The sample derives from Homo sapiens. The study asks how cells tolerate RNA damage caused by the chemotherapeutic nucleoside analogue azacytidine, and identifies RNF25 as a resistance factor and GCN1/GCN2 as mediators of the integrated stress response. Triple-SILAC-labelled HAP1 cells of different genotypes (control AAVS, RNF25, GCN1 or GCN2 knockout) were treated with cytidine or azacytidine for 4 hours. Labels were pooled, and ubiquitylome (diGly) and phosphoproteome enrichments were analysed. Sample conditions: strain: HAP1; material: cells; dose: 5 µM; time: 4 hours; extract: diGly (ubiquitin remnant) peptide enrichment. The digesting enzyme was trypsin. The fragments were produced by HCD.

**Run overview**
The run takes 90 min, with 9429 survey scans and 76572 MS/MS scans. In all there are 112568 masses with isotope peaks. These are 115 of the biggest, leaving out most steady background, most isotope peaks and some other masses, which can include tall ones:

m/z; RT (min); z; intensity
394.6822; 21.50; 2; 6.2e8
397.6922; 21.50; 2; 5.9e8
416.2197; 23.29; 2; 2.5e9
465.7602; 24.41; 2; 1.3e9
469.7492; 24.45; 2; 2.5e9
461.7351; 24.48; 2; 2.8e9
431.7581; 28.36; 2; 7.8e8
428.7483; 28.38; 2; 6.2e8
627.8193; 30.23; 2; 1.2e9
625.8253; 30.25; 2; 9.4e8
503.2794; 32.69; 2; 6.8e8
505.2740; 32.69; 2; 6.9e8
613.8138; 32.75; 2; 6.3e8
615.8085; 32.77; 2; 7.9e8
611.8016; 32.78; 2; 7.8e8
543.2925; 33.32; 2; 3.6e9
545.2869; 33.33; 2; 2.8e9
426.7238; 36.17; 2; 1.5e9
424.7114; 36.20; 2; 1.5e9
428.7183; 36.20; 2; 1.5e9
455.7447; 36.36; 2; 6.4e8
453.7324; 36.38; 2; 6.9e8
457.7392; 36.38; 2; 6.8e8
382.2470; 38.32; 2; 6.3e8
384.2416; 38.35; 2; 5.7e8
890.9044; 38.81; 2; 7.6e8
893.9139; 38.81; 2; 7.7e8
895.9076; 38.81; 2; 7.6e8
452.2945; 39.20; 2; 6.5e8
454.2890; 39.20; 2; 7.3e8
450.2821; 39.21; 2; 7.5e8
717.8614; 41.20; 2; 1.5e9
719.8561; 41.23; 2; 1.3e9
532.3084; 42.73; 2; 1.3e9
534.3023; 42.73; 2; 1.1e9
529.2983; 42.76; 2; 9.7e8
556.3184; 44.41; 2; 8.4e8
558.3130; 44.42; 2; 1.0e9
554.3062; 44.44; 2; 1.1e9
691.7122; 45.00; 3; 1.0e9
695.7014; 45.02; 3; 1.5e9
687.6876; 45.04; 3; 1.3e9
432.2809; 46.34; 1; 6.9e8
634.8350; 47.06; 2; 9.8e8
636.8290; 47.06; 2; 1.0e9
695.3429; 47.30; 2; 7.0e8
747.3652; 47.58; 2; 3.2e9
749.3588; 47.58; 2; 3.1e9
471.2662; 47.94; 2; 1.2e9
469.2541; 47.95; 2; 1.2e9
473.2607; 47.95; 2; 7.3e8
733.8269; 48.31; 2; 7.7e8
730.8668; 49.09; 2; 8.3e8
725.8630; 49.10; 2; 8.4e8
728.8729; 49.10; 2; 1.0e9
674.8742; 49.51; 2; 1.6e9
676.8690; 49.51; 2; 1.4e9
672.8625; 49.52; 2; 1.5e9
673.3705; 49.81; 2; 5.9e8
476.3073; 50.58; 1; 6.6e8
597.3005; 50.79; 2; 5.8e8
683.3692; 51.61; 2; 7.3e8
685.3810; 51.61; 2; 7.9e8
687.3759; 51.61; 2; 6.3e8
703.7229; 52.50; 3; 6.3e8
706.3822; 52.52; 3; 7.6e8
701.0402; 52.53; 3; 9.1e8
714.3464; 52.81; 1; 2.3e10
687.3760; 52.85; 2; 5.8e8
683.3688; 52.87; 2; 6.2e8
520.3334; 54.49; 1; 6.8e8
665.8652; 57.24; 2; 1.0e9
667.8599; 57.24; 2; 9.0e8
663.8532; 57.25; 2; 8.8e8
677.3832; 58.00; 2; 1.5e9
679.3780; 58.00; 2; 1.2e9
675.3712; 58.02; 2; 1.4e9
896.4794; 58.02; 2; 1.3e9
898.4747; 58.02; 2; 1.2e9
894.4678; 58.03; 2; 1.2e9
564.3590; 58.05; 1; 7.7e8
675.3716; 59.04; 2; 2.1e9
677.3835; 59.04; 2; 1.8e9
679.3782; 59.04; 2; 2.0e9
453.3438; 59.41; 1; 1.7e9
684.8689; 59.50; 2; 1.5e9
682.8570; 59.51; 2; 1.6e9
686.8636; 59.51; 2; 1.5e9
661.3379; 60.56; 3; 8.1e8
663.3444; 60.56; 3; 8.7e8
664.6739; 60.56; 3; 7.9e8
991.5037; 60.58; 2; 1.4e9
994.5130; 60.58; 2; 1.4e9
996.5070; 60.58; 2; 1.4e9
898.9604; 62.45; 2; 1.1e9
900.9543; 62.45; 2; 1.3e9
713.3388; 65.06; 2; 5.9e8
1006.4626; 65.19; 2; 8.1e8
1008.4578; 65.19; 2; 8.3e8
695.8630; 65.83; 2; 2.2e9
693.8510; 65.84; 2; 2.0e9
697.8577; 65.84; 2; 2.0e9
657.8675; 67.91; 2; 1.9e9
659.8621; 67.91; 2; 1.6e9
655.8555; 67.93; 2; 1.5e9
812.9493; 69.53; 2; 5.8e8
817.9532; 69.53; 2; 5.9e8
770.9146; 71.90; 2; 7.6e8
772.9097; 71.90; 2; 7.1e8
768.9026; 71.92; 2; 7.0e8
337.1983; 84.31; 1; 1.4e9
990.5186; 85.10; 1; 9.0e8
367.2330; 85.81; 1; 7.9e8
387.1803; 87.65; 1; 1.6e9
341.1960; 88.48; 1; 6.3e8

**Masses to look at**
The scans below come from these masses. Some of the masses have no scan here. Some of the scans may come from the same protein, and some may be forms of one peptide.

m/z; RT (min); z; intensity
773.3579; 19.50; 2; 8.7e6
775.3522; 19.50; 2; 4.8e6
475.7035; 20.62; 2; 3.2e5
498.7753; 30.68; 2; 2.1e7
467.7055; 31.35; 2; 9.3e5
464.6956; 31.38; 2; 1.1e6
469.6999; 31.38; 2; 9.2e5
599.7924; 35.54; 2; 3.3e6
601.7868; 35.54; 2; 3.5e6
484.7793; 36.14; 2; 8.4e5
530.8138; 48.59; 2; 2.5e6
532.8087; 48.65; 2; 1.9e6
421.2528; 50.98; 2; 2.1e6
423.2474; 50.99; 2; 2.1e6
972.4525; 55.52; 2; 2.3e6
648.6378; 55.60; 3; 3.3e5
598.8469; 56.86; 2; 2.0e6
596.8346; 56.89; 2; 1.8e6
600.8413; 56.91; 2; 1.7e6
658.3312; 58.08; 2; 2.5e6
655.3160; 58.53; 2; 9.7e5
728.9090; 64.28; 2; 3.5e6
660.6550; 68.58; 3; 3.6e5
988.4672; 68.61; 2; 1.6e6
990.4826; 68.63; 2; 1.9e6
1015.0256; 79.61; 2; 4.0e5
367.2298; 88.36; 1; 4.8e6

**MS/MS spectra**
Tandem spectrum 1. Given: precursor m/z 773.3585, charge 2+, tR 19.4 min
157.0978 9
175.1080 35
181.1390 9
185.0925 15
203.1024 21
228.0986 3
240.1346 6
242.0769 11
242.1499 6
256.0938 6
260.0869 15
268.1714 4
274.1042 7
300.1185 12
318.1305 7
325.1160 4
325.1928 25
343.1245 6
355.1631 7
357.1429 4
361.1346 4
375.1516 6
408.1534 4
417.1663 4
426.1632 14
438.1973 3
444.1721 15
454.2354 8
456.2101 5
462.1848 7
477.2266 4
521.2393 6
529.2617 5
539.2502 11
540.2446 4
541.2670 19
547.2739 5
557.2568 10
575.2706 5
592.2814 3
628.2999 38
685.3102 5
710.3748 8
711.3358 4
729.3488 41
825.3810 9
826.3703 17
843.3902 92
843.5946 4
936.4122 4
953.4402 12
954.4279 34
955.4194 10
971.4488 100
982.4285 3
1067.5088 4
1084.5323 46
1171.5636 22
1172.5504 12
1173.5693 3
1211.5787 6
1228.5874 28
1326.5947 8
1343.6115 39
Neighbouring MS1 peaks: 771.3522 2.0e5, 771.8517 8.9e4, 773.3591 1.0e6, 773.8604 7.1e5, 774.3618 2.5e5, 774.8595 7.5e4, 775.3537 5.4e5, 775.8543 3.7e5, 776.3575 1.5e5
Plausible peptides:
#1 TTDGSLQNTSSEGSR[+6.0201] | near certain
Peak assignments:
* 181.1390 = y1 +R[+6.0201]
* 268.1714 = y2 +S
* 325.1928 = y3 +G
* 454.2354 = y4 +E
* 541.2670 = y5 +S
* 628.2999 = y6 +S
* 729.3488 = y7 +T
* 843.3902 = y8 +N
* 971.4488 = y9 +Q
* 1084.5323 = y10 +L
* 1171.5636 = y11 +S
* 1228.5874 = y12 +G
* 1343.6115 = y13 +D
* 203.1024 = b2 +TT
* 318.1305 = b3 +D
* 375.1516 = b4 +G
* 462.1848 = b5 +S
* 575.2706 = b6 +L
* 711.3358 = y7-H2O
* 825.3810 = y8-H2O
* 826.3703 = y8-NH3
* 953.4402 = y9-H2O
* 954.4279 = y9-NH3
* 477.2266 = y9-H2O^2
* 1067.5088 = y10-NH3
* 1326.5947 = y13-NH3
* 185.0925 = b2-H2O
* 300.1185 = b3-H2O
* 357.1429 = b4-H2O
* 444.1721 = b5-H2O
* 557.2568 = b6-H2O
* 685.3102 = b7-H2O
* 175.1080 = a2
* 547.2739 = a6
* 242.0769 = int DGS-H2O
* 242.1499 = int LQ
* 256.0938 = int TDG-H2O
* 260.0869 = int DGS
* 274.1042 = int TDG
* 361.1346 = int TDGS

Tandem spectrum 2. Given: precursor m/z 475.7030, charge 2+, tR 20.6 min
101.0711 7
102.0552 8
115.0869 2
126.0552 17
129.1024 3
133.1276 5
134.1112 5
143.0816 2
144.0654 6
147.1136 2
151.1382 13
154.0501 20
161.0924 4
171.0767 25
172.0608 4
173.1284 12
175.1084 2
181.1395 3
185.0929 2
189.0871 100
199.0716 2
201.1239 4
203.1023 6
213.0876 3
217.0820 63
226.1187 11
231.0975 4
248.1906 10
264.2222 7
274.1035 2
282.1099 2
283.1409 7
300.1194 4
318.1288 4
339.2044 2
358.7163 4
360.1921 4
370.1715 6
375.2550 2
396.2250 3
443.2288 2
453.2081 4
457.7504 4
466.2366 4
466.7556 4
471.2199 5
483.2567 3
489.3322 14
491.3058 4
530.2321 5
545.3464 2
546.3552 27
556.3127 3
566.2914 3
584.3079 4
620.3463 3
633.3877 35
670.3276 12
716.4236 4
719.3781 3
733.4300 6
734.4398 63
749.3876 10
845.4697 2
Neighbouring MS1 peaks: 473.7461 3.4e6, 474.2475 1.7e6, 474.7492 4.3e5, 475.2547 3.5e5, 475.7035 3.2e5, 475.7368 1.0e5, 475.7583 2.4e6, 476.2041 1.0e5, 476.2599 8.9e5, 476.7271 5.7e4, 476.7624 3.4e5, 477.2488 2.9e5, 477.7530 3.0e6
Plausible peptides:
#1 SEGFSM[+15.9949]DR[+6.0201] | very likely
Peak assignments:
* 181.1395 = y1 +R[+6.0201]
* 530.2321 = y4 +SM[+15.9949]D
* 217.0820 = b2 +SE
* 274.1035 = b3 +G
* 466.2366 = y4-CH4SO
* 670.3276 = y6-CH4SO
* 199.0716 = b2-H2O
* 189.0871 = a2
* 102.0552 = imm(E)

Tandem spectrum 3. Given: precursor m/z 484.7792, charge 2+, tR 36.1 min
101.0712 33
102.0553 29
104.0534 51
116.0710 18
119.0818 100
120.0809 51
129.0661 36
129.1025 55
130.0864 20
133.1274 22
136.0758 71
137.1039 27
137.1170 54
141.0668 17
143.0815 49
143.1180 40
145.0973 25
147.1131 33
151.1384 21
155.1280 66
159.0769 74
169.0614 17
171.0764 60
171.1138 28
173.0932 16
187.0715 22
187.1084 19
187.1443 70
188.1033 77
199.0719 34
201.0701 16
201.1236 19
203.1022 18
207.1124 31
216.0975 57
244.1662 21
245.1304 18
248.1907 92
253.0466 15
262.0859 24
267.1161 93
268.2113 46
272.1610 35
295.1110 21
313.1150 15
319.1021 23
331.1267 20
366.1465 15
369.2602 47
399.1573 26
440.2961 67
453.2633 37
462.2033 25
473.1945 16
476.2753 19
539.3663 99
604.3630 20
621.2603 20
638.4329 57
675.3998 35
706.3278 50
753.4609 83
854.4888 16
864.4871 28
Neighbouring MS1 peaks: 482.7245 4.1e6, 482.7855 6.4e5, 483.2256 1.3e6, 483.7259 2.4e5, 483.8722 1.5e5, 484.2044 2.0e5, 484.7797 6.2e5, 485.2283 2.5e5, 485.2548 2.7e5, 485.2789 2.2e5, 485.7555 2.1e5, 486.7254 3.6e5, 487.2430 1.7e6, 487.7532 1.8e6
Plausible peptides:
#1 NTDVVATLK[+8.0142] | near certain
Peak assignments:
* 155.1280 = y1 +K[+8.0142]
* 268.2113 = y2 +L
* 369.2602 = y3 +T
* 440.2961 = y4 +A
* 539.3663 = y5 +V
* 638.4329 = y6 +V
* 753.4609 = y7 +D
* 216.0975 = b2 +NT
* 331.1267 = b3 +D
* 137.1170 = y1-H2O
* 199.0719 = b2-NH3
* 313.1150 = b3-H2O
* 188.1033 = a2
* 272.1610 = int VAT

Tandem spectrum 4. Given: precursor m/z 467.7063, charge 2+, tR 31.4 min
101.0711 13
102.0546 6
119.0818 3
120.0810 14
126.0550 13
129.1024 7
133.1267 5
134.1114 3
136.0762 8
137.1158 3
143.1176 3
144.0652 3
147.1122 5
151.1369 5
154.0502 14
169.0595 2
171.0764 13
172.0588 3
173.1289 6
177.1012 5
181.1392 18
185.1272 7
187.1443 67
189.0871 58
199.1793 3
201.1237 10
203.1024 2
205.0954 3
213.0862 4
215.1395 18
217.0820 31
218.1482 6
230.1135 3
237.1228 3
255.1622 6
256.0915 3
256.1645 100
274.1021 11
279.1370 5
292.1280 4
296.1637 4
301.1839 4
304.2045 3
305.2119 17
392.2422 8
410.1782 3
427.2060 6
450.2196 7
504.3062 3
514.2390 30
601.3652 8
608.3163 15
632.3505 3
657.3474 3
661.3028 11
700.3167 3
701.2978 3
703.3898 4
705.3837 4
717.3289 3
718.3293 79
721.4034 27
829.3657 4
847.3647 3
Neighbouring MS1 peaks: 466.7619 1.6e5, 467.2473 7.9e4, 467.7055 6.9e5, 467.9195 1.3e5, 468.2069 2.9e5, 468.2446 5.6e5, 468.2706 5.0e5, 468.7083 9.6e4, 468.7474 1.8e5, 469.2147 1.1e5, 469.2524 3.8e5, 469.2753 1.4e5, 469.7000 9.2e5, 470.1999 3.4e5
Against scan 2, this peptide measures about 15.99 Da lighter. The peaks in common include that scan's b2, b3 and y1. Moved by the same mass: scan 2's y4 to 514.2390.
Plausible peptides:
#1 SEGFSMDR[+6.0201] | near certain
Peak assignments:
* 181.1392 = y1 +R[+6.0201]
* 296.1637 = y2 +D
* 427.2060 = y3 +M
* 514.2390 = y4 +S
* 661.3028 = y5 +F
* 718.3293 = y6 +G
* 847.3647 = y7 +E
* 217.0820 = b2 +SE
* 274.1021 = b3 +G
* 279.1370 = y2-NH3
* 410.1782 = y3-NH3
* 700.3167 = y6-H2O
* 701.2978 = y6-NH3
* 829.3657 = y7-H2O
* 256.0915 = b3-H2O
* 189.0871 = a2
* 292.1280 = int GFS
* 102.0546 = imm(E)
* 120.0810 = imm(F)

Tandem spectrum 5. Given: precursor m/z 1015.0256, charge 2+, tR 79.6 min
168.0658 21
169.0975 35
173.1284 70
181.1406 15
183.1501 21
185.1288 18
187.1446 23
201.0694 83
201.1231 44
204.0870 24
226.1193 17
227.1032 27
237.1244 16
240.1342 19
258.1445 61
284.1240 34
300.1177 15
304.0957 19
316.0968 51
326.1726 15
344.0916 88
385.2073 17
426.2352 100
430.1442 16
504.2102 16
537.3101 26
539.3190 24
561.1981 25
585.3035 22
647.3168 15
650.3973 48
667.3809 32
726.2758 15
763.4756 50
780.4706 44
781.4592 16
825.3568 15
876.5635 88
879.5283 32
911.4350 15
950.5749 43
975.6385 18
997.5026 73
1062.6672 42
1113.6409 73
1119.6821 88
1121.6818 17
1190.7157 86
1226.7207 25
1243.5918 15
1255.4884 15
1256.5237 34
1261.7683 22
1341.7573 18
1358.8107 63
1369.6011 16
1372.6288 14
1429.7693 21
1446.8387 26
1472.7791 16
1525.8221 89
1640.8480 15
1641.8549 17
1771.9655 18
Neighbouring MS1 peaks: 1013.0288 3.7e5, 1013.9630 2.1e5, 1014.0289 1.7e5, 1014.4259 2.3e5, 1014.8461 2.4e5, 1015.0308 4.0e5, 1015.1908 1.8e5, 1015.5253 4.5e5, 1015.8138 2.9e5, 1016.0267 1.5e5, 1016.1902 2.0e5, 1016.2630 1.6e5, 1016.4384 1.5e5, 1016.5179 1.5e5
Plausible peptides:
#1 SIGMDPSDIYAVIQIPGSR[+10.0083] | near certain
Peak assignments:
* 185.1288 = y1 +R[+10.0083]
* 426.2352 = y4 +PGS
* 539.3190 = y5 +I
* 667.3809 = y6 +Q
* 780.4706 = y7 +I
* 879.5283 = y8 +V
* 950.5749 = y9 +A
* 1113.6409 = y10 +Y
* 1226.7207 = y11 +I
* 1341.7573 = y12 +D
* 1525.8221 = y14 +PS
* 1640.8480 = y15 +D
* 201.1231 = b2 +SI
* 258.1445 = b3 +G
* 504.2102 = b5 +MD
* 240.1342 = b3-H2O
* 173.1284 = a2
* 300.1177 = int DPS
* 304.0957 = int GMD
* 1641.8549 = y15 iso1

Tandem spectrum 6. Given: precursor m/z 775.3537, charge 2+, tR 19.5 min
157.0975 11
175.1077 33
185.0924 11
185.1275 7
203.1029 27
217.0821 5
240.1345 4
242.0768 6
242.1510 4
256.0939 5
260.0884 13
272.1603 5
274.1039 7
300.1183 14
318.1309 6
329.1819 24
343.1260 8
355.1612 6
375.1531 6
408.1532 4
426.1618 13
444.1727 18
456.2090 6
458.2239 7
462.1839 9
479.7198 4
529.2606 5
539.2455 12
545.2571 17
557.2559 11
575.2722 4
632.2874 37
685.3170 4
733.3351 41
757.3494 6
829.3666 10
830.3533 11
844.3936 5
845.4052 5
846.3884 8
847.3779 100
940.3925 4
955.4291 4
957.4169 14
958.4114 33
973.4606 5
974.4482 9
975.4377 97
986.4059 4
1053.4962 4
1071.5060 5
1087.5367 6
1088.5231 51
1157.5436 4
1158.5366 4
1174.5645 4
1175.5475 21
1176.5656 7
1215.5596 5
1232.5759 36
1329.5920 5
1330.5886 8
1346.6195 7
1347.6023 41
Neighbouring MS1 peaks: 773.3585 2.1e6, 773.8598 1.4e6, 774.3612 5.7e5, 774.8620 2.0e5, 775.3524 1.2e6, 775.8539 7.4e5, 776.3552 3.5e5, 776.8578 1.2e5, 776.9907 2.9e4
Relative to scan 1, the neutral mass is about 3.99 Da heavier. The peaks in common include that scan's b2, b3, b4, b5 and b6. Moved by the same mass: scan 1's y1 to 185.1275, y2 to 272.1603, y3 to 329.1819, y4 to 458.2239, y5 to 545.2571.
Plausible peptides:
#1 TTDGSLQNTSSEGSR[+10.0083] | near certain
Peak assignments:
* 185.1275 = y1 +R[+10.0083]
* 272.1603 = y2 +S
* 329.1819 = y3 +G
* 458.2239 = y4 +E
* 545.2571 = y5 +S
* 632.2874 = y6 +S
* 733.3351 = y7 +T
* 847.3779 = y8 +N
* 975.4377 = y9 +Q
* 1088.5231 = y10 +L
* 1175.5475 = y11 +S
* 1232.5759 = y12 +G
* 1347.6023 = y13 +D
* 203.1029 = b2 +TT
* 318.1309 = b3 +D
* 375.1531 = b4 +G
* 462.1839 = b5 +S
* 575.2722 = b6 +L
* 829.3666 = y8-H2O
* 830.3533 = y8-NH3
* 958.4114 = y9-NH3
* 1071.5060 = y10-NH3
* 1157.5436 = y11-H2O
* 1158.5366 = y11-NH3
* 1215.5596 = y12-NH3
* 1329.5920 = y13-H2O
* 1330.5886 = y13-NH3
* 185.0924 = b2-H2O
* 300.1183 = b3-H2O
* 444.1727 = b5-H2O
* 557.2559 = b6-H2O
* 685.3170 = b7-H2O
* 175.1077 = a2
* 217.0821 = int TD
* 242.0768 = int DGS-H2O
* 242.1510 = int LQ
* 256.0939 = int TDG-H2O
* 260.0884 = int DGS
* 274.1039 = int TDG

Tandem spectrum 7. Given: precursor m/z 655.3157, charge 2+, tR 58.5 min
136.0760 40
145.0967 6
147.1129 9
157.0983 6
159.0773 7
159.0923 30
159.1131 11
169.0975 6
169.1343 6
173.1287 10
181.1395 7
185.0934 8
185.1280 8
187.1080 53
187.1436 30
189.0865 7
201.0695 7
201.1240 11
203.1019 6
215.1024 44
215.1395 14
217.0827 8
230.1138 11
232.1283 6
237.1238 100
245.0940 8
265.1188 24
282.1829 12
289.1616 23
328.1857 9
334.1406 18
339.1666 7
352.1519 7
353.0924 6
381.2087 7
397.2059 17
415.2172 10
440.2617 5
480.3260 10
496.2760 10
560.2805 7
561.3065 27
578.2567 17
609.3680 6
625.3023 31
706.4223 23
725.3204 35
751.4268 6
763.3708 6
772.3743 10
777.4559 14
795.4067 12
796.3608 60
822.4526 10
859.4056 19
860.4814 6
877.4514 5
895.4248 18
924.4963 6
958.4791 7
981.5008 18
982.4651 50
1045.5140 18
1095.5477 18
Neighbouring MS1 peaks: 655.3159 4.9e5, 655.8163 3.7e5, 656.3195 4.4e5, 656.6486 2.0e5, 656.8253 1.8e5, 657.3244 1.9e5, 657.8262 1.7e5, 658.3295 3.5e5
Plausible peptides:
#1 DVLSVAFSSDNR | very likely
Peak assignments:
* 289.1616 = y2 +NR
* 578.2567 = y5 +SSD
* 725.3204 = y6 +F
* 796.3608 = y7 +A
* 895.4248 = y8 +V
* 982.4651 = y9 +S
* 1095.5477 = y10 +L
* 215.1024 = b2 +DV
* 328.1857 = b3 +L
* 415.2172 = b4 +S
* 397.2059 = b4-H2O
* 496.2760 = b5-H2O
* 187.1080 = a2

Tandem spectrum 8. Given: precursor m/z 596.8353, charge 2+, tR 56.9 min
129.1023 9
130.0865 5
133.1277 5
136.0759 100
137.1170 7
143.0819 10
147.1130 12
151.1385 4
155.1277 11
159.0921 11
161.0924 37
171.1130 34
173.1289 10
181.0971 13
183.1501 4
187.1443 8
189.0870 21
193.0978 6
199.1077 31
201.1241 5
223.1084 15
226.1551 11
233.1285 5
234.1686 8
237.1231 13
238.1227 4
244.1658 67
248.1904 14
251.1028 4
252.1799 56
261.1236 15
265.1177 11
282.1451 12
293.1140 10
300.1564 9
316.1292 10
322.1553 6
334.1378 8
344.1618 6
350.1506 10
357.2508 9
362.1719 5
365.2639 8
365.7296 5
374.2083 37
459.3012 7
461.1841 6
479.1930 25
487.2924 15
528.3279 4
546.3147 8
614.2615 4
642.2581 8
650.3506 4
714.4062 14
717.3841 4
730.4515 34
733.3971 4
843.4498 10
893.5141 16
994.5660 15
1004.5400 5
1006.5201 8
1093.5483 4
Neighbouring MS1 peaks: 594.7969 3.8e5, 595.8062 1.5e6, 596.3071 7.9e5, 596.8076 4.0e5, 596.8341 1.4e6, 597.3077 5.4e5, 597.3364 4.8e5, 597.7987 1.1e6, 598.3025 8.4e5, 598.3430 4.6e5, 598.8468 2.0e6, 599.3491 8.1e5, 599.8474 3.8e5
Plausible peptides:
#1 TPTYPYLLPK | near certain
Peak assignments:
* 147.1130 = y1 +K
* 244.1658 = y2 +P
* 357.2508 = y3 +L
* 730.4515 = y6 +PYL
* 365.7296 = y6^2
* 893.5141 = y7 +Y
* 994.5660 = y8 +T
* 546.3147 = y9^2 +P
* 199.1077 = b2 +TP
* 300.1564 = b3 +T
* 129.1023 = y1-H2O
* 130.0865 = y1-NH3
* 226.1551 = y2-H2O
* 181.0971 = b2-H2O
* 282.1451 = b3-H2O
* 171.1130 = a2
* 233.1285 = int YP-CO
* 237.1231 = int TY-CO
* 261.1236 = int YP
* 265.1177 = int TY
* 344.1618 = int PTY-H2O
* 362.1719 = int PTY
* 374.2083 = int PYL
* 487.2924 = int PYLL
* 136.0759 = imm(Y)

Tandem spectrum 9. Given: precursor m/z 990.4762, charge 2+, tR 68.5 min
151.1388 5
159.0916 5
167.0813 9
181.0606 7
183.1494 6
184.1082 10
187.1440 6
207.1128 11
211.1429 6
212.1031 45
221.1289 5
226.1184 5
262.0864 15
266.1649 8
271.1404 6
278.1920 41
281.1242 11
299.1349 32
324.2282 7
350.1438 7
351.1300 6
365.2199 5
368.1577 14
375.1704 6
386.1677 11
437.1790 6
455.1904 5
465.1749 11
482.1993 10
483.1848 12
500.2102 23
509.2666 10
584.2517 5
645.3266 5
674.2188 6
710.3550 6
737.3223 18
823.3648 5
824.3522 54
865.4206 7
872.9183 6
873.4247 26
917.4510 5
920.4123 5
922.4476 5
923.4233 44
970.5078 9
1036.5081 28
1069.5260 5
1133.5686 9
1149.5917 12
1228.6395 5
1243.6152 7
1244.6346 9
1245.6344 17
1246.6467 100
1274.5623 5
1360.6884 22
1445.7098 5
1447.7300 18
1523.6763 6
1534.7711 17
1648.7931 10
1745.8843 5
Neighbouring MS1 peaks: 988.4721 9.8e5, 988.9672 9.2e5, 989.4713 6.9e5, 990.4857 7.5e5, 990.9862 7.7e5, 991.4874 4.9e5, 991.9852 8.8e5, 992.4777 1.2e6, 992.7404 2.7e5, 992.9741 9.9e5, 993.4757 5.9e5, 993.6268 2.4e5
Plausible peptides:
#1 FSPNSSNPIIVSC[+125.0477]GWDK[+4.0251] | very likely
Peak assignments:
* 151.1388 = y1 +K[+4.0251]
* 266.1649 = y2 +D
* 509.2666 = y4 +GW
* 737.3223 = y5 +C[+125.0477]
* 824.3522 = y6 +S
* 923.4233 = y7 +V
* 1036.5081 = y8 +I
* 1149.5917 = y9 +I
* 1246.6467 = y10 +P
* 1360.6884 = y11 +N
* 1447.7300 = y12 +S
* 1648.7931 = y14 +NS
* 873.4247 = y15^2 +P
* 1228.6395 = y10-H2O
* 207.1128 = a2
* 183.1494 = int PI-CO
* 184.1082 = int PN-CO
* 211.1429 = int PI
* 212.1031 = int PN
* 281.1242 = int SPN-H2O
* 299.1349 = int SPN
* 324.2282 = int PII
* 386.1677 = int SPNS
* 500.2102 = int PNSSN
* 159.0916 = imm(W)

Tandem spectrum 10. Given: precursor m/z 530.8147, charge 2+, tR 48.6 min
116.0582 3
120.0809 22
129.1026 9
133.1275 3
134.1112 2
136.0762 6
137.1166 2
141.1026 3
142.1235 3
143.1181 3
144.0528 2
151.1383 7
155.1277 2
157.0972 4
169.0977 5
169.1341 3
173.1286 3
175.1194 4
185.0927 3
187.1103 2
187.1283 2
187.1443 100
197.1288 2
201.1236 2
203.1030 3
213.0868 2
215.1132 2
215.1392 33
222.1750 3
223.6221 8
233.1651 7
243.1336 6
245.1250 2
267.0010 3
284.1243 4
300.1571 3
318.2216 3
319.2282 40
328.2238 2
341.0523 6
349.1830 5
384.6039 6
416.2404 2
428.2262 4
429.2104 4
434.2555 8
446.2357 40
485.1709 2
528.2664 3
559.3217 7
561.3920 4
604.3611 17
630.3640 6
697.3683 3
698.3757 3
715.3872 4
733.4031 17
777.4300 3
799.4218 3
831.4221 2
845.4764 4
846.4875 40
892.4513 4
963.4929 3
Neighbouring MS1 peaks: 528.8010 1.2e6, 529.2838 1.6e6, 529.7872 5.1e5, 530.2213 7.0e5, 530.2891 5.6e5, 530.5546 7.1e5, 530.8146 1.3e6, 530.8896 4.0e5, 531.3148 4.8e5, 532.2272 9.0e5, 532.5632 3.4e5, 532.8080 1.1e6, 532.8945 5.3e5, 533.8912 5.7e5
Plausible peptides:
#1 TILEGIDPAK[+4.0251] | near certain
Peak assignments:
* 151.1383 = y1 +K[+4.0251]
* 222.1750 = y2 +A
* 319.2282 = y3 +P
* 434.2555 = y4 +D
* 604.3611 = y6 +GI
* 733.4031 = y7 +E
* 846.4875 = y8 +L
* 215.1392 = b2 +TI
* 328.2238 = b3 +L
* 133.1275 = y1-H2O
* 134.1112 = y1-NH3
* 416.2404 = y4-H2O
* 715.3872 = y7-H2O
* 197.1288 = b2-H2O
* 187.1443 = a2
* 141.1026 = int PA-CO
* 169.0977 = int PA
* 185.0927 = int DP-CO
* 213.0868 = int DP
* 243.1336 = int LE
* 284.1243 = int DPA
* 300.1571 = int LEG

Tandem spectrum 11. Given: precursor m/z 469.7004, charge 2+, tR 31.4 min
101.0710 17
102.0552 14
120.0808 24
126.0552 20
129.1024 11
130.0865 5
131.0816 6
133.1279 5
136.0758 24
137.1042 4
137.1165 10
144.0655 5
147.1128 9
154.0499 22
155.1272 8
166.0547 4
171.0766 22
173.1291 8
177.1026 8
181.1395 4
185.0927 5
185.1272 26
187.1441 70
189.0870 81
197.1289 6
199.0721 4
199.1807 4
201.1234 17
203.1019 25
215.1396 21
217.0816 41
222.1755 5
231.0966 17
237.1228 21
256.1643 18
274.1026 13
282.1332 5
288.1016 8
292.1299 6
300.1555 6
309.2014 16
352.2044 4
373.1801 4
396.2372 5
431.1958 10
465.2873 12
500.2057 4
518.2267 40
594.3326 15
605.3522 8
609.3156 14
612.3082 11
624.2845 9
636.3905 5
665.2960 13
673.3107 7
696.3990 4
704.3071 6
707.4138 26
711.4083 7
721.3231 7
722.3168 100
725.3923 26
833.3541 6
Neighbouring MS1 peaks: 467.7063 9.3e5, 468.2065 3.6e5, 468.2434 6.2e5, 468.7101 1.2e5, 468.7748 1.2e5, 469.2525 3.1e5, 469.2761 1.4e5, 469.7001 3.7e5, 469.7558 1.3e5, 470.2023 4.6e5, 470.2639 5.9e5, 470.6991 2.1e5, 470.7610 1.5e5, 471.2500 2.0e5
Relative to scan 4, this peptide measures about 3.99 Da heavier. Shared peaks include scan 4's b2 and b3. Shifted by that mass: scan 4's y1 to 185.1272, y2 to 300.1555, y3 to 431.1958, y4 to 518.2267, y5 to 665.2960.
Plausible peptides:
#1 SEGFSMDR[+10.0083] | near certain
Peak assignments:
* 185.1272 = y1 +R[+10.0083]
* 300.1555 = y2 +D
* 431.1958 = y3 +M
* 518.2267 = y4 +S
* 665.2960 = y5 +F
* 722.3168 = y6 +G
* 217.0816 = b2 +SE
* 274.1026 = b3 +G
* 704.3071 = y6-H2O
* 833.3541 = y7-H2O
* 199.0721 = b2-H2O
* 189.0870 = a2
* 292.1299 = int GFS
* 102.0552 = imm(E)
* 120.0808 = imm(F)

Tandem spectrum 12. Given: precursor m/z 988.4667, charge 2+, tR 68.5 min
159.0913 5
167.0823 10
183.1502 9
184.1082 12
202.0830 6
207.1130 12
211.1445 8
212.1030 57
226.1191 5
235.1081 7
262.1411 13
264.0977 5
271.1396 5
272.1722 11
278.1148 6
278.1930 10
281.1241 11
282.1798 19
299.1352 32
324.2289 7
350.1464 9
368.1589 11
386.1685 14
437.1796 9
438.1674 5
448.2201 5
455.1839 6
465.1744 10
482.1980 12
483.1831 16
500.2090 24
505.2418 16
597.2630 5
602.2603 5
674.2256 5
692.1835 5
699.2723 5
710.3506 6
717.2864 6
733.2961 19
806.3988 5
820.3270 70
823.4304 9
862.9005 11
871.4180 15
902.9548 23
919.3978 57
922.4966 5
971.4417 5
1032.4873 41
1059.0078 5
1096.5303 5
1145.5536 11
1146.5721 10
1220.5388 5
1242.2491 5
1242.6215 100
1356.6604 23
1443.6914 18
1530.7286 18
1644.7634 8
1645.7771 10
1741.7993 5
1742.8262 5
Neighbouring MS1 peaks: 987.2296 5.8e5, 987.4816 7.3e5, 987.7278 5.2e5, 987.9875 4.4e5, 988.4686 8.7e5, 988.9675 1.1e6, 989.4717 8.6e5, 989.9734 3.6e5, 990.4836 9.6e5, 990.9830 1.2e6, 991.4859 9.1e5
Against scan 9, the neutral mass is about 4.02 Da lighter. Moved by the same mass: scan 9's y2 to 262.1411, y4 to 505.2418, y5 to 733.2961, y6 to 820.3270, y7 to 919.3978.
Plausible peptides:
#1 FSPNSSNPIIVSC[+125.0477]GWDK | very likely
Peak assignments:
* 262.1411 = y2 +DK
* 448.2201 = y3 +W
* 505.2418 = y4 +G
* 733.2961 = y5 +C[+125.0477]
* 820.3270 = y6 +S
* 919.3978 = y7 +V
* 1032.4873 = y8 +I
* 1145.5536 = y9 +I
* 1242.6215 = y10 +P
* 1356.6604 = y11 +N
* 1443.6914 = y12 +S
* 1530.7286 = y13 +S
* 1644.7634 = y14 +N
* 1741.7993 = y15 +P
* 871.4180 = y15^2
* 235.1081 = b2 +FS
* 862.9005 = y15-NH3^2
* 602.2603 = b6-H2O
* 717.2864 = b7-NH3
* 207.1130 = a2
* 183.1502 = int PI-CO
* 184.1082 = int PN-CO
* 202.0830 = int NS
* 211.1445 = int PI
* 212.1030 = int PN
* 281.1241 = int SPN-H2O
* 299.1352 = int SPN
* 324.2289 = int PII
* 386.1685 = int SPNS
* 500.2090 = int PNSSN
* 597.2630 = int PNSSNP
* 159.0913 = imm(W)
* 1645.7771 = y14 iso1

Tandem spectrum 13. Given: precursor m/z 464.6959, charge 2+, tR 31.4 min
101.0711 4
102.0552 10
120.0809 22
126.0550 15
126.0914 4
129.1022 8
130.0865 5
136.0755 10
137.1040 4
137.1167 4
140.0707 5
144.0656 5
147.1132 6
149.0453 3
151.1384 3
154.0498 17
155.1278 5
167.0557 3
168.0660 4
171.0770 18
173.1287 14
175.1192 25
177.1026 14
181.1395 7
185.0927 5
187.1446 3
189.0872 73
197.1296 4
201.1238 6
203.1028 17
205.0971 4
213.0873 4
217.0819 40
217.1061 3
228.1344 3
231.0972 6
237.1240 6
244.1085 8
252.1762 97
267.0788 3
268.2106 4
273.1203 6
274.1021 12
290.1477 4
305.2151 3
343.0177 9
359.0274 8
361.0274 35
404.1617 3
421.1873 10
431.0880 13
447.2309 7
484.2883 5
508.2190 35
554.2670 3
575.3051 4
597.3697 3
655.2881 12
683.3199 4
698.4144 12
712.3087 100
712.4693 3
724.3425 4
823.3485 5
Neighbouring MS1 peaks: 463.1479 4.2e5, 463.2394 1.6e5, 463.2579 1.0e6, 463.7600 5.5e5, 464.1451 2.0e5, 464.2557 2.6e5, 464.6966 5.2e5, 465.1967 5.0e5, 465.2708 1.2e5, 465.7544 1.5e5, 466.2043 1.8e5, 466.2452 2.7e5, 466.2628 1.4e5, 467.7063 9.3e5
Relative to scan 4, this peptide measures about 6.02 Da lighter. Recurring here: scan 4's b2 and b3. Moved by the same mass: scan 4's y1 to 175.1192, y2 to 290.1477, y3 to 421.1873, y4 to 508.2190, y5 to 655.2881.
Plausible peptides:
#1 SEGFSMDR | near certain
Peak assignments:
* 175.1192 = y1 +R
* 290.1477 = y2 +D
* 421.1873 = y3 +M
* 508.2190 = y4 +S
* 655.2881 = y5 +F
* 712.3087 = y6 +G
* 217.0819 = b2 +SE
* 274.1021 = b3 +G
* 273.1203 = y2-NH3
* 404.1617 = y3-NH3
* 823.3485 = y7-H2O
* 189.0872 = a2
* 177.1026 = int GF-CO
* 205.0971 = int GF
* 102.0552 = imm(E)
* 120.0809 = imm(F)

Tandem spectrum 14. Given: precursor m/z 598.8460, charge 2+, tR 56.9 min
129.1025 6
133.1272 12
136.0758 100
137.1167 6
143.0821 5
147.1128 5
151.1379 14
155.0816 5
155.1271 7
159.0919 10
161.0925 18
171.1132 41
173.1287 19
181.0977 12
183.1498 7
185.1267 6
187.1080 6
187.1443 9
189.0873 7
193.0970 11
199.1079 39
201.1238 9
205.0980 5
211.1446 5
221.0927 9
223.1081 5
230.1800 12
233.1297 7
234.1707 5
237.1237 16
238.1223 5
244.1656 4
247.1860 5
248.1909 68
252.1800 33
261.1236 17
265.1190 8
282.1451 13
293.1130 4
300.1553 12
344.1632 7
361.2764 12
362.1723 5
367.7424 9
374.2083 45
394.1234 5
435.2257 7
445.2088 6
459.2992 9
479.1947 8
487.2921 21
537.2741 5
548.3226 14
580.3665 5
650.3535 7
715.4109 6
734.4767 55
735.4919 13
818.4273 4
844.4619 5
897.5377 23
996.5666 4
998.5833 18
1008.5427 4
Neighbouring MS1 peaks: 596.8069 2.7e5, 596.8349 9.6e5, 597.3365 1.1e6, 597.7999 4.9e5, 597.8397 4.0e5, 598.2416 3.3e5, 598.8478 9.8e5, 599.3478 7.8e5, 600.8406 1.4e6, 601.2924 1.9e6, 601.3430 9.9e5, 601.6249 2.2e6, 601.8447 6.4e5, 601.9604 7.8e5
Compared with scan 8, the neutral mass is about 4.02 Da heavier. Shared peaks include that scan's b2 and b3. Shifted by that mass, divided by the ion's charge: scan 8's y1 to 151.1379, y2 to 248.1909, y3 to 361.2764, y6 to 734.4767, y6^2 to 367.7424.
Plausible peptides:
#1 TPTYPYLLPK[+4.0251] | near certain
Peak assignments:
* 151.1379 = y1 +K[+4.0251]
* 248.1909 = y2 +P
* 361.2764 = y3 +L
* 734.4767 = y6 +PYL
* 367.7424 = y6^2
* 897.5377 = y7 +Y
* 998.5833 = y8 +T
* 548.3226 = y9^2 +P
* 199.1079 = b2 +TP
* 300.1553 = b3 +T
* 133.1272 = y1-H2O
* 230.1800 = y2-H2O
* 181.0977 = b2-H2O
* 282.1451 = b3-H2O
* 445.2088 = b4-H2O
* 171.1132 = a2
* 183.1498 = int LP-CO
* 211.1446 = int LP
* 233.1297 = int YP-CO
* 237.1237 = int TY-CO
* 261.1236 = int YP
* 265.1190 = int TY
* 344.1632 = int PTY-H2O
* 362.1723 = int PTY
* 374.2083 = int PYL
* 487.2921 = int PYLL
* 537.2741 = int YPYL
* 136.0758 = imm(Y)

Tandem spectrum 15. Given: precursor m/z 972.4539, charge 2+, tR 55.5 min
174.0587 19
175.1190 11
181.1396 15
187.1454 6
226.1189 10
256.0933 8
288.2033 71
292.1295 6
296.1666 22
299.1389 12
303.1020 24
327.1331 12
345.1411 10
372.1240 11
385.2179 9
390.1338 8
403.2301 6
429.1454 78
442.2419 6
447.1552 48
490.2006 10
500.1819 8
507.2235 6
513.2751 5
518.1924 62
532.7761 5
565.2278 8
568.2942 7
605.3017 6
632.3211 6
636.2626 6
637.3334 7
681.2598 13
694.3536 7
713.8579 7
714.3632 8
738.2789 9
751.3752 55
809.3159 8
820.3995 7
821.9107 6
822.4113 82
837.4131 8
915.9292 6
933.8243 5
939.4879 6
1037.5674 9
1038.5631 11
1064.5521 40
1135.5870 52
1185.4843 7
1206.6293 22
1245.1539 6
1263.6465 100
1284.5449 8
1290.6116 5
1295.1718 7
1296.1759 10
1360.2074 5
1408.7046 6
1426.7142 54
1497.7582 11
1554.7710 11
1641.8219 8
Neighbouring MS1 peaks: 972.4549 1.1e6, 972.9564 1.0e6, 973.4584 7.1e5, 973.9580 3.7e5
Plausible peptides:
#1 [+42.0106]-MESGAYGAAK[+114.0429]AGGSFDLR | near certain
Peak assignments:
* 175.1190 = y1 +R
* 288.2033 = y2 +L
* 403.2301 = y3 +D
* 637.3334 = y5 +SF
* 694.3536 = y6 +G
* 751.3752 = y7 +G
* 822.4113 = y8 +A
* 1064.5521 = y9 +K[+114.0429]
* 532.7761 = y9^2
* 1135.5870 = y10 +A
* 568.2942 = y10^2
* 1206.6293 = y11 +A
* 1263.6465 = y12 +G
* 632.3211 = y12^2
* 1426.7142 = y13 +Y
* 713.8579 = y13^2
* 1497.7582 = y14 +A
* 1554.7710 = y15 +G
* 174.0587 = b1 +[+42.0106]-M
* 303.1020 = b2 +E
* 390.1338 = b3 +S
* 447.1552 = b4 +G
* 518.1924 = b5 +A
* 681.2598 = b6 +Y
* 738.2789 = b7 +G
* 809.3159 = b8 +A
* 385.2179 = y3-H2O
* 1408.7046 = y13-H2O
* 372.1240 = b3-H2O
* 429.1454 = b4-H2O
* 500.1819 = b5-H2O
* 490.2006 = a5
* 292.1295 = int GAY
* 345.1411 = int ESGA
* 442.2419 = int GAAK[+114.0429]
* 714.3632 = y13^2 iso1

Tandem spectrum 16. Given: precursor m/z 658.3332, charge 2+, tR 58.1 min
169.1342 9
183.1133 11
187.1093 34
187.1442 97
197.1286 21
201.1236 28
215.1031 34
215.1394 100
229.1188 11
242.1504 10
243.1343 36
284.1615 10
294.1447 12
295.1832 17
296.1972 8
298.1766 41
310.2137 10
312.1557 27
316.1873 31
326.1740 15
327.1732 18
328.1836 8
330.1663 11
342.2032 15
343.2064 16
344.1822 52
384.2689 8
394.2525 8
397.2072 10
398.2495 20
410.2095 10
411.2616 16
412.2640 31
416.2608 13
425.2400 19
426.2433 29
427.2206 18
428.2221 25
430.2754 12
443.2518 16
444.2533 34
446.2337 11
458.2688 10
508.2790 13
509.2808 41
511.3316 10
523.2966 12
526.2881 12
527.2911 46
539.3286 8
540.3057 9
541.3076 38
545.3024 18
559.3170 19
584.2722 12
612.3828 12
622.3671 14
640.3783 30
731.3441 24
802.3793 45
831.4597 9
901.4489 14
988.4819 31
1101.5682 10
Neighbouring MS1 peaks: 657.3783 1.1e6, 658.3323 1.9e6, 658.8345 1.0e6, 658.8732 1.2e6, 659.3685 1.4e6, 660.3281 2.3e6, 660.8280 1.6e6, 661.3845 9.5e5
Against scan 7, the neutral mass is about 6.04 Da heavier. The peaks in common include that scan's b2 and b3. Shifted by that mass: scan 7's y6 to 731.3441, y7 to 802.3793, y8 to 901.4489, y9 to 988.4819, y10 to 1101.5682.
Plausible peptides:
#1 DVLSVAFSSDNR[+6.0201] | near certain
Peak assignments:
* 295.1832 = y2 +NR[+6.0201]
* 410.2095 = y3 +D
* 584.2722 = y5 +SS
* 731.3441 = y6 +F
* 802.3793 = y7 +A
* 901.4489 = y8 +V
* 988.4819 = y9 +S
* 1101.5682 = y10 +L
* 215.1031 = b2 +DV
* 328.1836 = b3 +L
* 397.2072 = b4-H2O
* 187.1093 = a2

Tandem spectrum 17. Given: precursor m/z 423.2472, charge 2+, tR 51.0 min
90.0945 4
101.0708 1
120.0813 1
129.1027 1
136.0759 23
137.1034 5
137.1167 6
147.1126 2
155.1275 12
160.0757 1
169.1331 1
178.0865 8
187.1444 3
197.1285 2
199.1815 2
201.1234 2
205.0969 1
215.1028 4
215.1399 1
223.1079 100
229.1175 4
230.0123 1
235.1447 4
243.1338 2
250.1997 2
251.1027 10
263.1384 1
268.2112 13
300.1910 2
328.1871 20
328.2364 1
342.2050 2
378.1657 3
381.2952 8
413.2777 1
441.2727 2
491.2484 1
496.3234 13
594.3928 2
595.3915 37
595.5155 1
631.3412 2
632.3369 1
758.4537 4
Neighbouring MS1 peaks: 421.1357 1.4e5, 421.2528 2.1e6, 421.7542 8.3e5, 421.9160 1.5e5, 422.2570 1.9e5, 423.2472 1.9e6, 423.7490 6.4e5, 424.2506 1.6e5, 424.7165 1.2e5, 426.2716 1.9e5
Plausible peptides:
#1 SYVDLLK[+8.0142] | near certain
Peak assignments:
* 155.1275 = y1 +K[+8.0142]
* 268.2112 = y2 +L
* 381.2952 = y3 +L
* 496.3234 = y4 +D
* 595.3915 = y5 +V
* 758.4537 = y6 +Y
* 251.1027 = b2 +SY
* 137.1167 = y1-H2O
* 250.1997 = y2-H2O
* 223.1079 = a2
* 201.1234 = int DL-CO
* 215.1028 = int VD
* 229.1175 = int DL
* 235.1447 = int YV-CO
* 263.1384 = int YV
* 328.1871 = int VDL
* 342.2050 = int DLL
* 378.1657 = int YVD
* 441.2727 = int VDLL
* 491.2484 = int YVDL
* 136.0759 = imm(Y)

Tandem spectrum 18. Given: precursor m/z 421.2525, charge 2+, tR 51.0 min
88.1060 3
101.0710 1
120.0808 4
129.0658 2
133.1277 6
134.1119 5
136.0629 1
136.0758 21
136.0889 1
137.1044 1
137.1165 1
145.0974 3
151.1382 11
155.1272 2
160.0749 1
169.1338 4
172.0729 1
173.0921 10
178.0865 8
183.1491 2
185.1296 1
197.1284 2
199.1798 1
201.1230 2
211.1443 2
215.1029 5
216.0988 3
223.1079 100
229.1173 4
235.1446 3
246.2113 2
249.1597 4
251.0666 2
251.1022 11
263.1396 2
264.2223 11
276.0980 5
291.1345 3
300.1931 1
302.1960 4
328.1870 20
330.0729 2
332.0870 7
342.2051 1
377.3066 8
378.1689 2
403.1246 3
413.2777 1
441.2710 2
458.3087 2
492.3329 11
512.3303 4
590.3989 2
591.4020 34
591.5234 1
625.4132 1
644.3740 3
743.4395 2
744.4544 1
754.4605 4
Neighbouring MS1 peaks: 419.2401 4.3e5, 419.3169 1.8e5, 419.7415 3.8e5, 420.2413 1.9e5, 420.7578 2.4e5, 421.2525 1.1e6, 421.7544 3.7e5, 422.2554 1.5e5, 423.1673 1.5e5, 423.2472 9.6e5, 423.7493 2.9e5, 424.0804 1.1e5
Against scan 17, this peptide measures about 3.99 Da lighter. Shared peaks include that scan's b2. Moved by the same mass: scan 17's y1 to 151.1382, y2 to 264.2223, y3 to 377.3066, y4 to 492.3329, y5 to 591.4020.
Plausible peptides:
#1 SYVDLLK[+4.0251] | near certain
Peak assignments:
* 151.1382 = y1 +K[+4.0251]
* 264.2223 = y2 +L
* 377.3066 = y3 +L
* 492.3329 = y4 +D
* 591.4020 = y5 +V
* 754.4605 = y6 +Y
* 251.1022 = b2 +SY
* 133.1277 = y1-H2O
* 134.1119 = y1-NH3
* 246.2113 = y2-H2O
* 223.1079 = a2
* 201.1230 = int DL-CO
* 215.1029 = int VD
* 229.1173 = int DL
* 235.1446 = int YV-CO
* 263.1396 = int YV
* 328.1870 = int VDL
* 342.2051 = int DLL
* 378.1689 = int YVD
* 441.2710 = int VDLL
* 136.0758 = imm(Y)

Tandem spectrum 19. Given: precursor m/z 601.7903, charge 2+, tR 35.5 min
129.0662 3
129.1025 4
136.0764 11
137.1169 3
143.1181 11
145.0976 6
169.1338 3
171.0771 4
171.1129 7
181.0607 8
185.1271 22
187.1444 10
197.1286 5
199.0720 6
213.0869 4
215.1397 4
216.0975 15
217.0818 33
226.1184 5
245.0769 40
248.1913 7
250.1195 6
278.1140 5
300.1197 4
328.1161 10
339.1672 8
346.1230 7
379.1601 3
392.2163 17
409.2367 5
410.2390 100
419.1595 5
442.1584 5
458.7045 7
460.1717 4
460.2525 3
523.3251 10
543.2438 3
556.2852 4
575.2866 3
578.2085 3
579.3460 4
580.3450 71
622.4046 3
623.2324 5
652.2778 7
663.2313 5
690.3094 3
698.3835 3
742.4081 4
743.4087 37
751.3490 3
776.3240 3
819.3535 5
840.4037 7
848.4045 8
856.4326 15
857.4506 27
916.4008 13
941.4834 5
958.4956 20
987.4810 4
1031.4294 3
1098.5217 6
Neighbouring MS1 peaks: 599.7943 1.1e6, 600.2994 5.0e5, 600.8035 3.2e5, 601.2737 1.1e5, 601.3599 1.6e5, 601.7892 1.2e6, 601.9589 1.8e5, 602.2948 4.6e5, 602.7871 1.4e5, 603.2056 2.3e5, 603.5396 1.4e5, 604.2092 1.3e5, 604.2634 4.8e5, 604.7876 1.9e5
Plausible peptides:
#1 DETNYGIPQR[+10.0083] | near certain
Peak assignments:
* 185.1271 = y1 +R[+10.0083]
* 410.2390 = y3 +PQ
* 523.3251 = y4 +I
* 580.3450 = y5 +G
* 743.4087 = y6 +Y
* 857.4506 = y7 +N
* 958.4956 = y8 +T
* 245.0769 = b2 +DE
* 346.1230 = b3 +T
* 460.1717 = b4 +N
* 623.2324 = b5 +Y
* 328.1161 = b3-H2O
* 442.1584 = b4-H2O
* 663.2313 = b6-NH3
* 217.0818 = a2
* 143.1181 = int GI-CO
* 171.1129 = int GI
* 216.0975 = int TN
* 226.1184 = int PQ
* 250.1195 = int NY-CO
* 278.1140 = int NY
* 379.1601 = int TNY
* 136.0764 = imm(Y)

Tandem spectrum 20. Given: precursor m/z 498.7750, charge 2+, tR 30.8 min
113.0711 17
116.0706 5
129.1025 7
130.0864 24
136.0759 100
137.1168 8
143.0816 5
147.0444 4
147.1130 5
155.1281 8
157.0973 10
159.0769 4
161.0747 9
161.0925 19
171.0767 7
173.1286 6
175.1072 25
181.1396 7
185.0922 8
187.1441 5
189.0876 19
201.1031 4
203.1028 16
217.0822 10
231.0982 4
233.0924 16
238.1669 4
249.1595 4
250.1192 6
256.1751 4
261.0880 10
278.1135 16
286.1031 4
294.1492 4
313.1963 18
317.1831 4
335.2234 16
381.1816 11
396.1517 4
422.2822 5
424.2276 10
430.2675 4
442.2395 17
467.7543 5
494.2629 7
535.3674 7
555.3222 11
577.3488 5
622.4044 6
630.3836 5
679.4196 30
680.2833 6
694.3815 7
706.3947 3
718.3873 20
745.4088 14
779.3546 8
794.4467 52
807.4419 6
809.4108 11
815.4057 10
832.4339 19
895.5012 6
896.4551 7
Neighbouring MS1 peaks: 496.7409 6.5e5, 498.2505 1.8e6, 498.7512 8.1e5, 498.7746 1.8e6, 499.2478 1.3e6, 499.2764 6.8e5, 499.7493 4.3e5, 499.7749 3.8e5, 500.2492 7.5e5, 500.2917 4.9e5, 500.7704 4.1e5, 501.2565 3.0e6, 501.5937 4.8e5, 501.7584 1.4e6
Plausible peptides:
#1 TTDGSLQIR[+6.0201] | near certain
Peak assignments:
* 181.1396 = y1 +R[+6.0201]
* 422.2822 = y3 +QI
* 535.3674 = y4 +L
* 622.4044 = y5 +S
* 679.4196 = y6 +G
* 794.4467 = y7 +D
* 895.5012 = y8 +T
* 203.1028 = b2 +TT
* 185.0922 = b2-H2O
* 175.1072 = a2

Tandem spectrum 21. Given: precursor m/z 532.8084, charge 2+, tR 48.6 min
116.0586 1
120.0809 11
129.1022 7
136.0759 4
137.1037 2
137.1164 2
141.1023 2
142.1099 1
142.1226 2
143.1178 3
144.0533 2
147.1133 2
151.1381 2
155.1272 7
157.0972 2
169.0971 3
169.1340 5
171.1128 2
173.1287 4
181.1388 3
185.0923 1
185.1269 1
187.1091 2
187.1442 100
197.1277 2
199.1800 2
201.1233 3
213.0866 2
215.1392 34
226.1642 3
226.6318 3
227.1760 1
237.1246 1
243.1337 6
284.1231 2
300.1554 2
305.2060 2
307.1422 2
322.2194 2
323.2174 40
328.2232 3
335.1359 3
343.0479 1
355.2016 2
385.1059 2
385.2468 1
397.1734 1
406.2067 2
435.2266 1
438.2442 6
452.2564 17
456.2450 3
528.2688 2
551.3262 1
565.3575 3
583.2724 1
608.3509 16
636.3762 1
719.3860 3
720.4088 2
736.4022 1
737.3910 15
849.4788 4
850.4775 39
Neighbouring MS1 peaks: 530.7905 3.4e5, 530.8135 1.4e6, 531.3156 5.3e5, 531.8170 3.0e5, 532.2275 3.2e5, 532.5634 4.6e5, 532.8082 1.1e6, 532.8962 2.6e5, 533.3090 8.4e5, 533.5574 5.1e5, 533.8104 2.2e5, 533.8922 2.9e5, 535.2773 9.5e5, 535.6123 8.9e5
Compared with scan 10, the neutral mass is about 3.99 Da heavier. The peaks in common include that scan's b2 and b3. Moved by the same mass: that scan's y1 to 155.1272, y2 to 226.1642, y3 to 323.2174, y4 to 438.2442, y6 to 608.3509.
Plausible peptides:
#1 TILEGIDPAK[+8.0142] | near certain
Peak assignments:
* 155.1272 = y1 +K[+8.0142]
* 226.1642 = y2 +A
* 323.2174 = y3 +P
* 438.2442 = y4 +D
* 551.3262 = y5 +I
* 608.3509 = y6 +G
* 737.3910 = y7 +E
* 850.4775 = y8 +L
* 215.1392 = b2 +TI
* 328.2232 = b3 +L
* 137.1164 = y1-H2O
* 305.2060 = y3-H2O
* 719.3860 = y7-H2O
* 197.1277 = b2-H2O
* 187.1442 = a2
* 141.1023 = int PA-CO
* 143.1178 = int GI-CO
* 169.0971 = int PA
* 171.1128 = int GI
* 185.0923 = int DP-CO
* 199.1800 = int IL-CO
* 213.0866 = int DP
* 227.1760 = int IL
* 243.1337 = int LE
* 284.1231 = int DPA
* 300.1554 = int LEG

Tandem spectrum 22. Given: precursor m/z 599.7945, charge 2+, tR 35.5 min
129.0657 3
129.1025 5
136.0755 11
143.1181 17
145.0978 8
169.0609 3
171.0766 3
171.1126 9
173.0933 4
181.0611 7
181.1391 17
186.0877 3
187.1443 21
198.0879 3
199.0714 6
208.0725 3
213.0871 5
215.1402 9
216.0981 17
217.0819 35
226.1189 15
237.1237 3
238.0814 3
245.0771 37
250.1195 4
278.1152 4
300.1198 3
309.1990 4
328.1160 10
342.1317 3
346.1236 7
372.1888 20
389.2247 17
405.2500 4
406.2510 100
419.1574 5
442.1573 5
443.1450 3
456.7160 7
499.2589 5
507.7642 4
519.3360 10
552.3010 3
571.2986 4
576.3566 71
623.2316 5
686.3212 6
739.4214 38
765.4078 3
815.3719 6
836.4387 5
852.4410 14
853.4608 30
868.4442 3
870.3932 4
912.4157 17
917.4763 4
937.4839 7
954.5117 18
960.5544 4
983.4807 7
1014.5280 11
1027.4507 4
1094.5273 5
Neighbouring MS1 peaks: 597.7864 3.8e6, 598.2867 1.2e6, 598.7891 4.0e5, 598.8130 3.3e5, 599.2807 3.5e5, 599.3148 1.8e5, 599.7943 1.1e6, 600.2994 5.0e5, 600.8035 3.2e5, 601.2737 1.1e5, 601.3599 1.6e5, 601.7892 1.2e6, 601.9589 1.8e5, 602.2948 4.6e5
Relative to scan 19, the neutral mass is about 3.99 Da lighter. Recurring here: scan 19's b2, b3 and b5. Moved by the same mass: scan 19's y1 to 181.1391, y3 to 406.2510, y4 to 519.3360, y5 to 576.3566, y6 to 739.4214.
Plausible peptides:
#1 DETNYGIPQR[+6.0201] | near certain
Peak assignments:
* 181.1391 = y1 +R[+6.0201]
* 309.1990 = y2 +Q
* 406.2510 = y3 +P
* 519.3360 = y4 +I
* 576.3566 = y5 +G
* 739.4214 = y6 +Y
* 853.4608 = y7 +N
* 954.5117 = y8 +T
* 245.0771 = b2 +DE
* 346.1236 = b3 +T
* 623.2316 = b5 +NY
* 389.2247 = y3-NH3
* 836.4387 = y7-NH3
* 937.4839 = y8-NH3
* 328.1160 = b3-H2O
* 442.1573 = b4-H2O
* 443.1450 = b4-NH3
* 217.0819 = a2
* 143.1181 = int GI-CO
* 171.1126 = int GI
* 198.0879 = int TN-H2O
* 216.0981 = int TN
* 226.1189 = int PQ
* 250.1195 = int NY-CO
* 278.1152 = int NY
* 136.0755 = imm(Y)

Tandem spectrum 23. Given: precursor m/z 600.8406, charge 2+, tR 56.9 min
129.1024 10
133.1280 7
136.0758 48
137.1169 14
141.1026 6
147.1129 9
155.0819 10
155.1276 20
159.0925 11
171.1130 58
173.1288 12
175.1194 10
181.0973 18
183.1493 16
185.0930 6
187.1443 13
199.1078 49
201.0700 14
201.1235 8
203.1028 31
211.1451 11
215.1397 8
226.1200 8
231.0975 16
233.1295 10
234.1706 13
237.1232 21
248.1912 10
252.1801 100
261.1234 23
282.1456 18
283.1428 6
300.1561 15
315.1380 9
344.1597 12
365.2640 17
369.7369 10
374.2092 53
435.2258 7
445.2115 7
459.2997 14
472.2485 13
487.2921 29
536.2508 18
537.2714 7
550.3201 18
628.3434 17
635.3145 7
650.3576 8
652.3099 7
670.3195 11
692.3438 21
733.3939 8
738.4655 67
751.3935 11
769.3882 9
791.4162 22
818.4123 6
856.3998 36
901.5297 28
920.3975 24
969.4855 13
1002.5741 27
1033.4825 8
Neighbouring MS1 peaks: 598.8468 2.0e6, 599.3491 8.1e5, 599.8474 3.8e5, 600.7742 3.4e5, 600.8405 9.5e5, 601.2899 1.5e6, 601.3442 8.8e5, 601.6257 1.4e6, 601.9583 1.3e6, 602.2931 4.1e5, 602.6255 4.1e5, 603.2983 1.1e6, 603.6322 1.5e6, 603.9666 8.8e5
Relative to scan 8, the neutral mass is about 8.01 Da heavier. Recurring here: that scan's b2 and b3. Moved by the same mass, divided by the ion's charge: that scan's y1 to 155.1276, y2 to 252.1801, y3 to 365.2640, y6 to 738.4655, y6^2 to 369.7369.
Plausible peptides:
#1 TPTYPYLLPK[+8.0142] | near certain
Peak assignments:
* 155.1276 = y1 +K[+8.0142]
* 252.1801 = y2 +P
* 365.2640 = y3 +L
* 738.4655 = y6 +PYL
* 369.7369 = y6^2
* 901.5297 = y7 +Y
* 1002.5741 = y8 +T
* 550.3201 = y9^2 +P
* 199.1078 = b2 +TP
* 300.1561 = b3 +T
* 137.1169 = y1-H2O
* 234.1706 = y2-H2O
* 181.0973 = b2-H2O
* 282.1456 = b3-H2O
* 445.2115 = b4-H2O
* 818.4123 = b7-H2O
* 171.1130 = a2
* 183.1493 = int LP-CO
* 211.1451 = int LP
* 233.1295 = int YP-CO
* 261.1234 = int YP
* 374.2092 = int PYL
* 487.2921 = int PYLL
* 537.2714 = int YPYL
* 136.0758 = imm(Y)

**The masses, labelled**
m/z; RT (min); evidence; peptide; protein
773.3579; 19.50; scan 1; TTDGSLQNTSSEGSR[+6.0201]; a variant or close relative of FMR1
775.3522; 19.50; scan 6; TTDGSLQNTSSEGSR[+10.0083]; a variant or close relative of FMR1
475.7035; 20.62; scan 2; SEGFSM[+15.9949]DR[+6.0201]; HDGFL2
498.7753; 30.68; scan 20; TTDGSLQIR[+6.0201]; FMR1
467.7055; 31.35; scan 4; SEGFSMDR[+6.0201]; HDGFL2
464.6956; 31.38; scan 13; SEGFSMDR; HDGFL2
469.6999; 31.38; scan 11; SEGFSMDR[+10.0083]; HDGFL2
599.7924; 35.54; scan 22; DETNYGIPQR[+6.0201]; RACK1
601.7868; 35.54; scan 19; DETNYGIPQR[+10.0083]; RACK1
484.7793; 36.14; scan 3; NTDVVATLK[+8.0142]; HDGFL2
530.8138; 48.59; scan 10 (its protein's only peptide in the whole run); TILEGIDPAK[+4.0251]; ANKHD1 (or a close relative) (rests on one peptide)
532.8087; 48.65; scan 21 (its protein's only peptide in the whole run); TILEGIDPAK[+8.0142]; ANKHD1 (or a close relative) (rests on one peptide)
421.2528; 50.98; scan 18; SYVDLLK[+4.0251]; NAA15
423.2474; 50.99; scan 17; SYVDLLK[+8.0142]; NAA15
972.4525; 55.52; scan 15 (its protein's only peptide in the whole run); [+42.0106]-MESGAYGAAK[+114.0429]AGGSFDLR; SYNGR2 (rests on one peptide)
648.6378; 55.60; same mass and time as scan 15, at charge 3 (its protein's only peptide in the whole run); [+42.0106]-MESGAYGAAK[+114.0429]AGGSFDLR; SYNGR2 (rests on one peptide)
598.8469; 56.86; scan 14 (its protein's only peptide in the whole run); TPTYPYLLPK[+4.0251]; PLD2 (rests on one peptide)
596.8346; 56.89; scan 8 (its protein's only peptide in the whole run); TPTYPYLLPK; PLD2 (rests on one peptide)
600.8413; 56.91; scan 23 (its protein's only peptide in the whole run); TPTYPYLLPK[+8.0142]; PLD2 (rests on one peptide)
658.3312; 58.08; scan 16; DVLSVAFSSDNR[+6.0201]; RACK1
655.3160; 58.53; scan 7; DVLSVAFSSDNR; RACK1
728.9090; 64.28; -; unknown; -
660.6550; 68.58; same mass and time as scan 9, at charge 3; FSPNSSNPIIVSC[+125.0477]GWDK[+4.0251]; RACK1
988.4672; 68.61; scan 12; FSPNSSNPIIVSC[+125.0477]GWDK; RACK1
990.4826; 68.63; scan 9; FSPNSSNPIIVSC[+125.0477]GWDK[+4.0251]; RACK1
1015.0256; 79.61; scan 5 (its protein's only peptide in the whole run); SIGMDPSDIYAVIQIPGSR[+10.0083]; ZCCHC3 (rests on one peptide)
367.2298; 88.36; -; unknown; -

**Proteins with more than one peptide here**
- Scans 1, 6 and 20: 2 peptides of Fragile X messenger ribonucleoprotein 1 (FMR1, Q06787) or of its close relatives.
- Scans 2, 3, 4, 11 and 13: 2 peptides of Hepatoma-derived growth factor-related protein 2 (HDGFL2, Q7Z4V5). These scans cover residues 454-461 and 516-524 of its 671 residues.
- Scans 7, 9, 12, 16, 19 and 22: 3 peptides of Small ribosomal subunit protein RACK1 (RACK1, P63244). These scans cover residues 48-57, 107-118 and 156-172 of its 317 residues.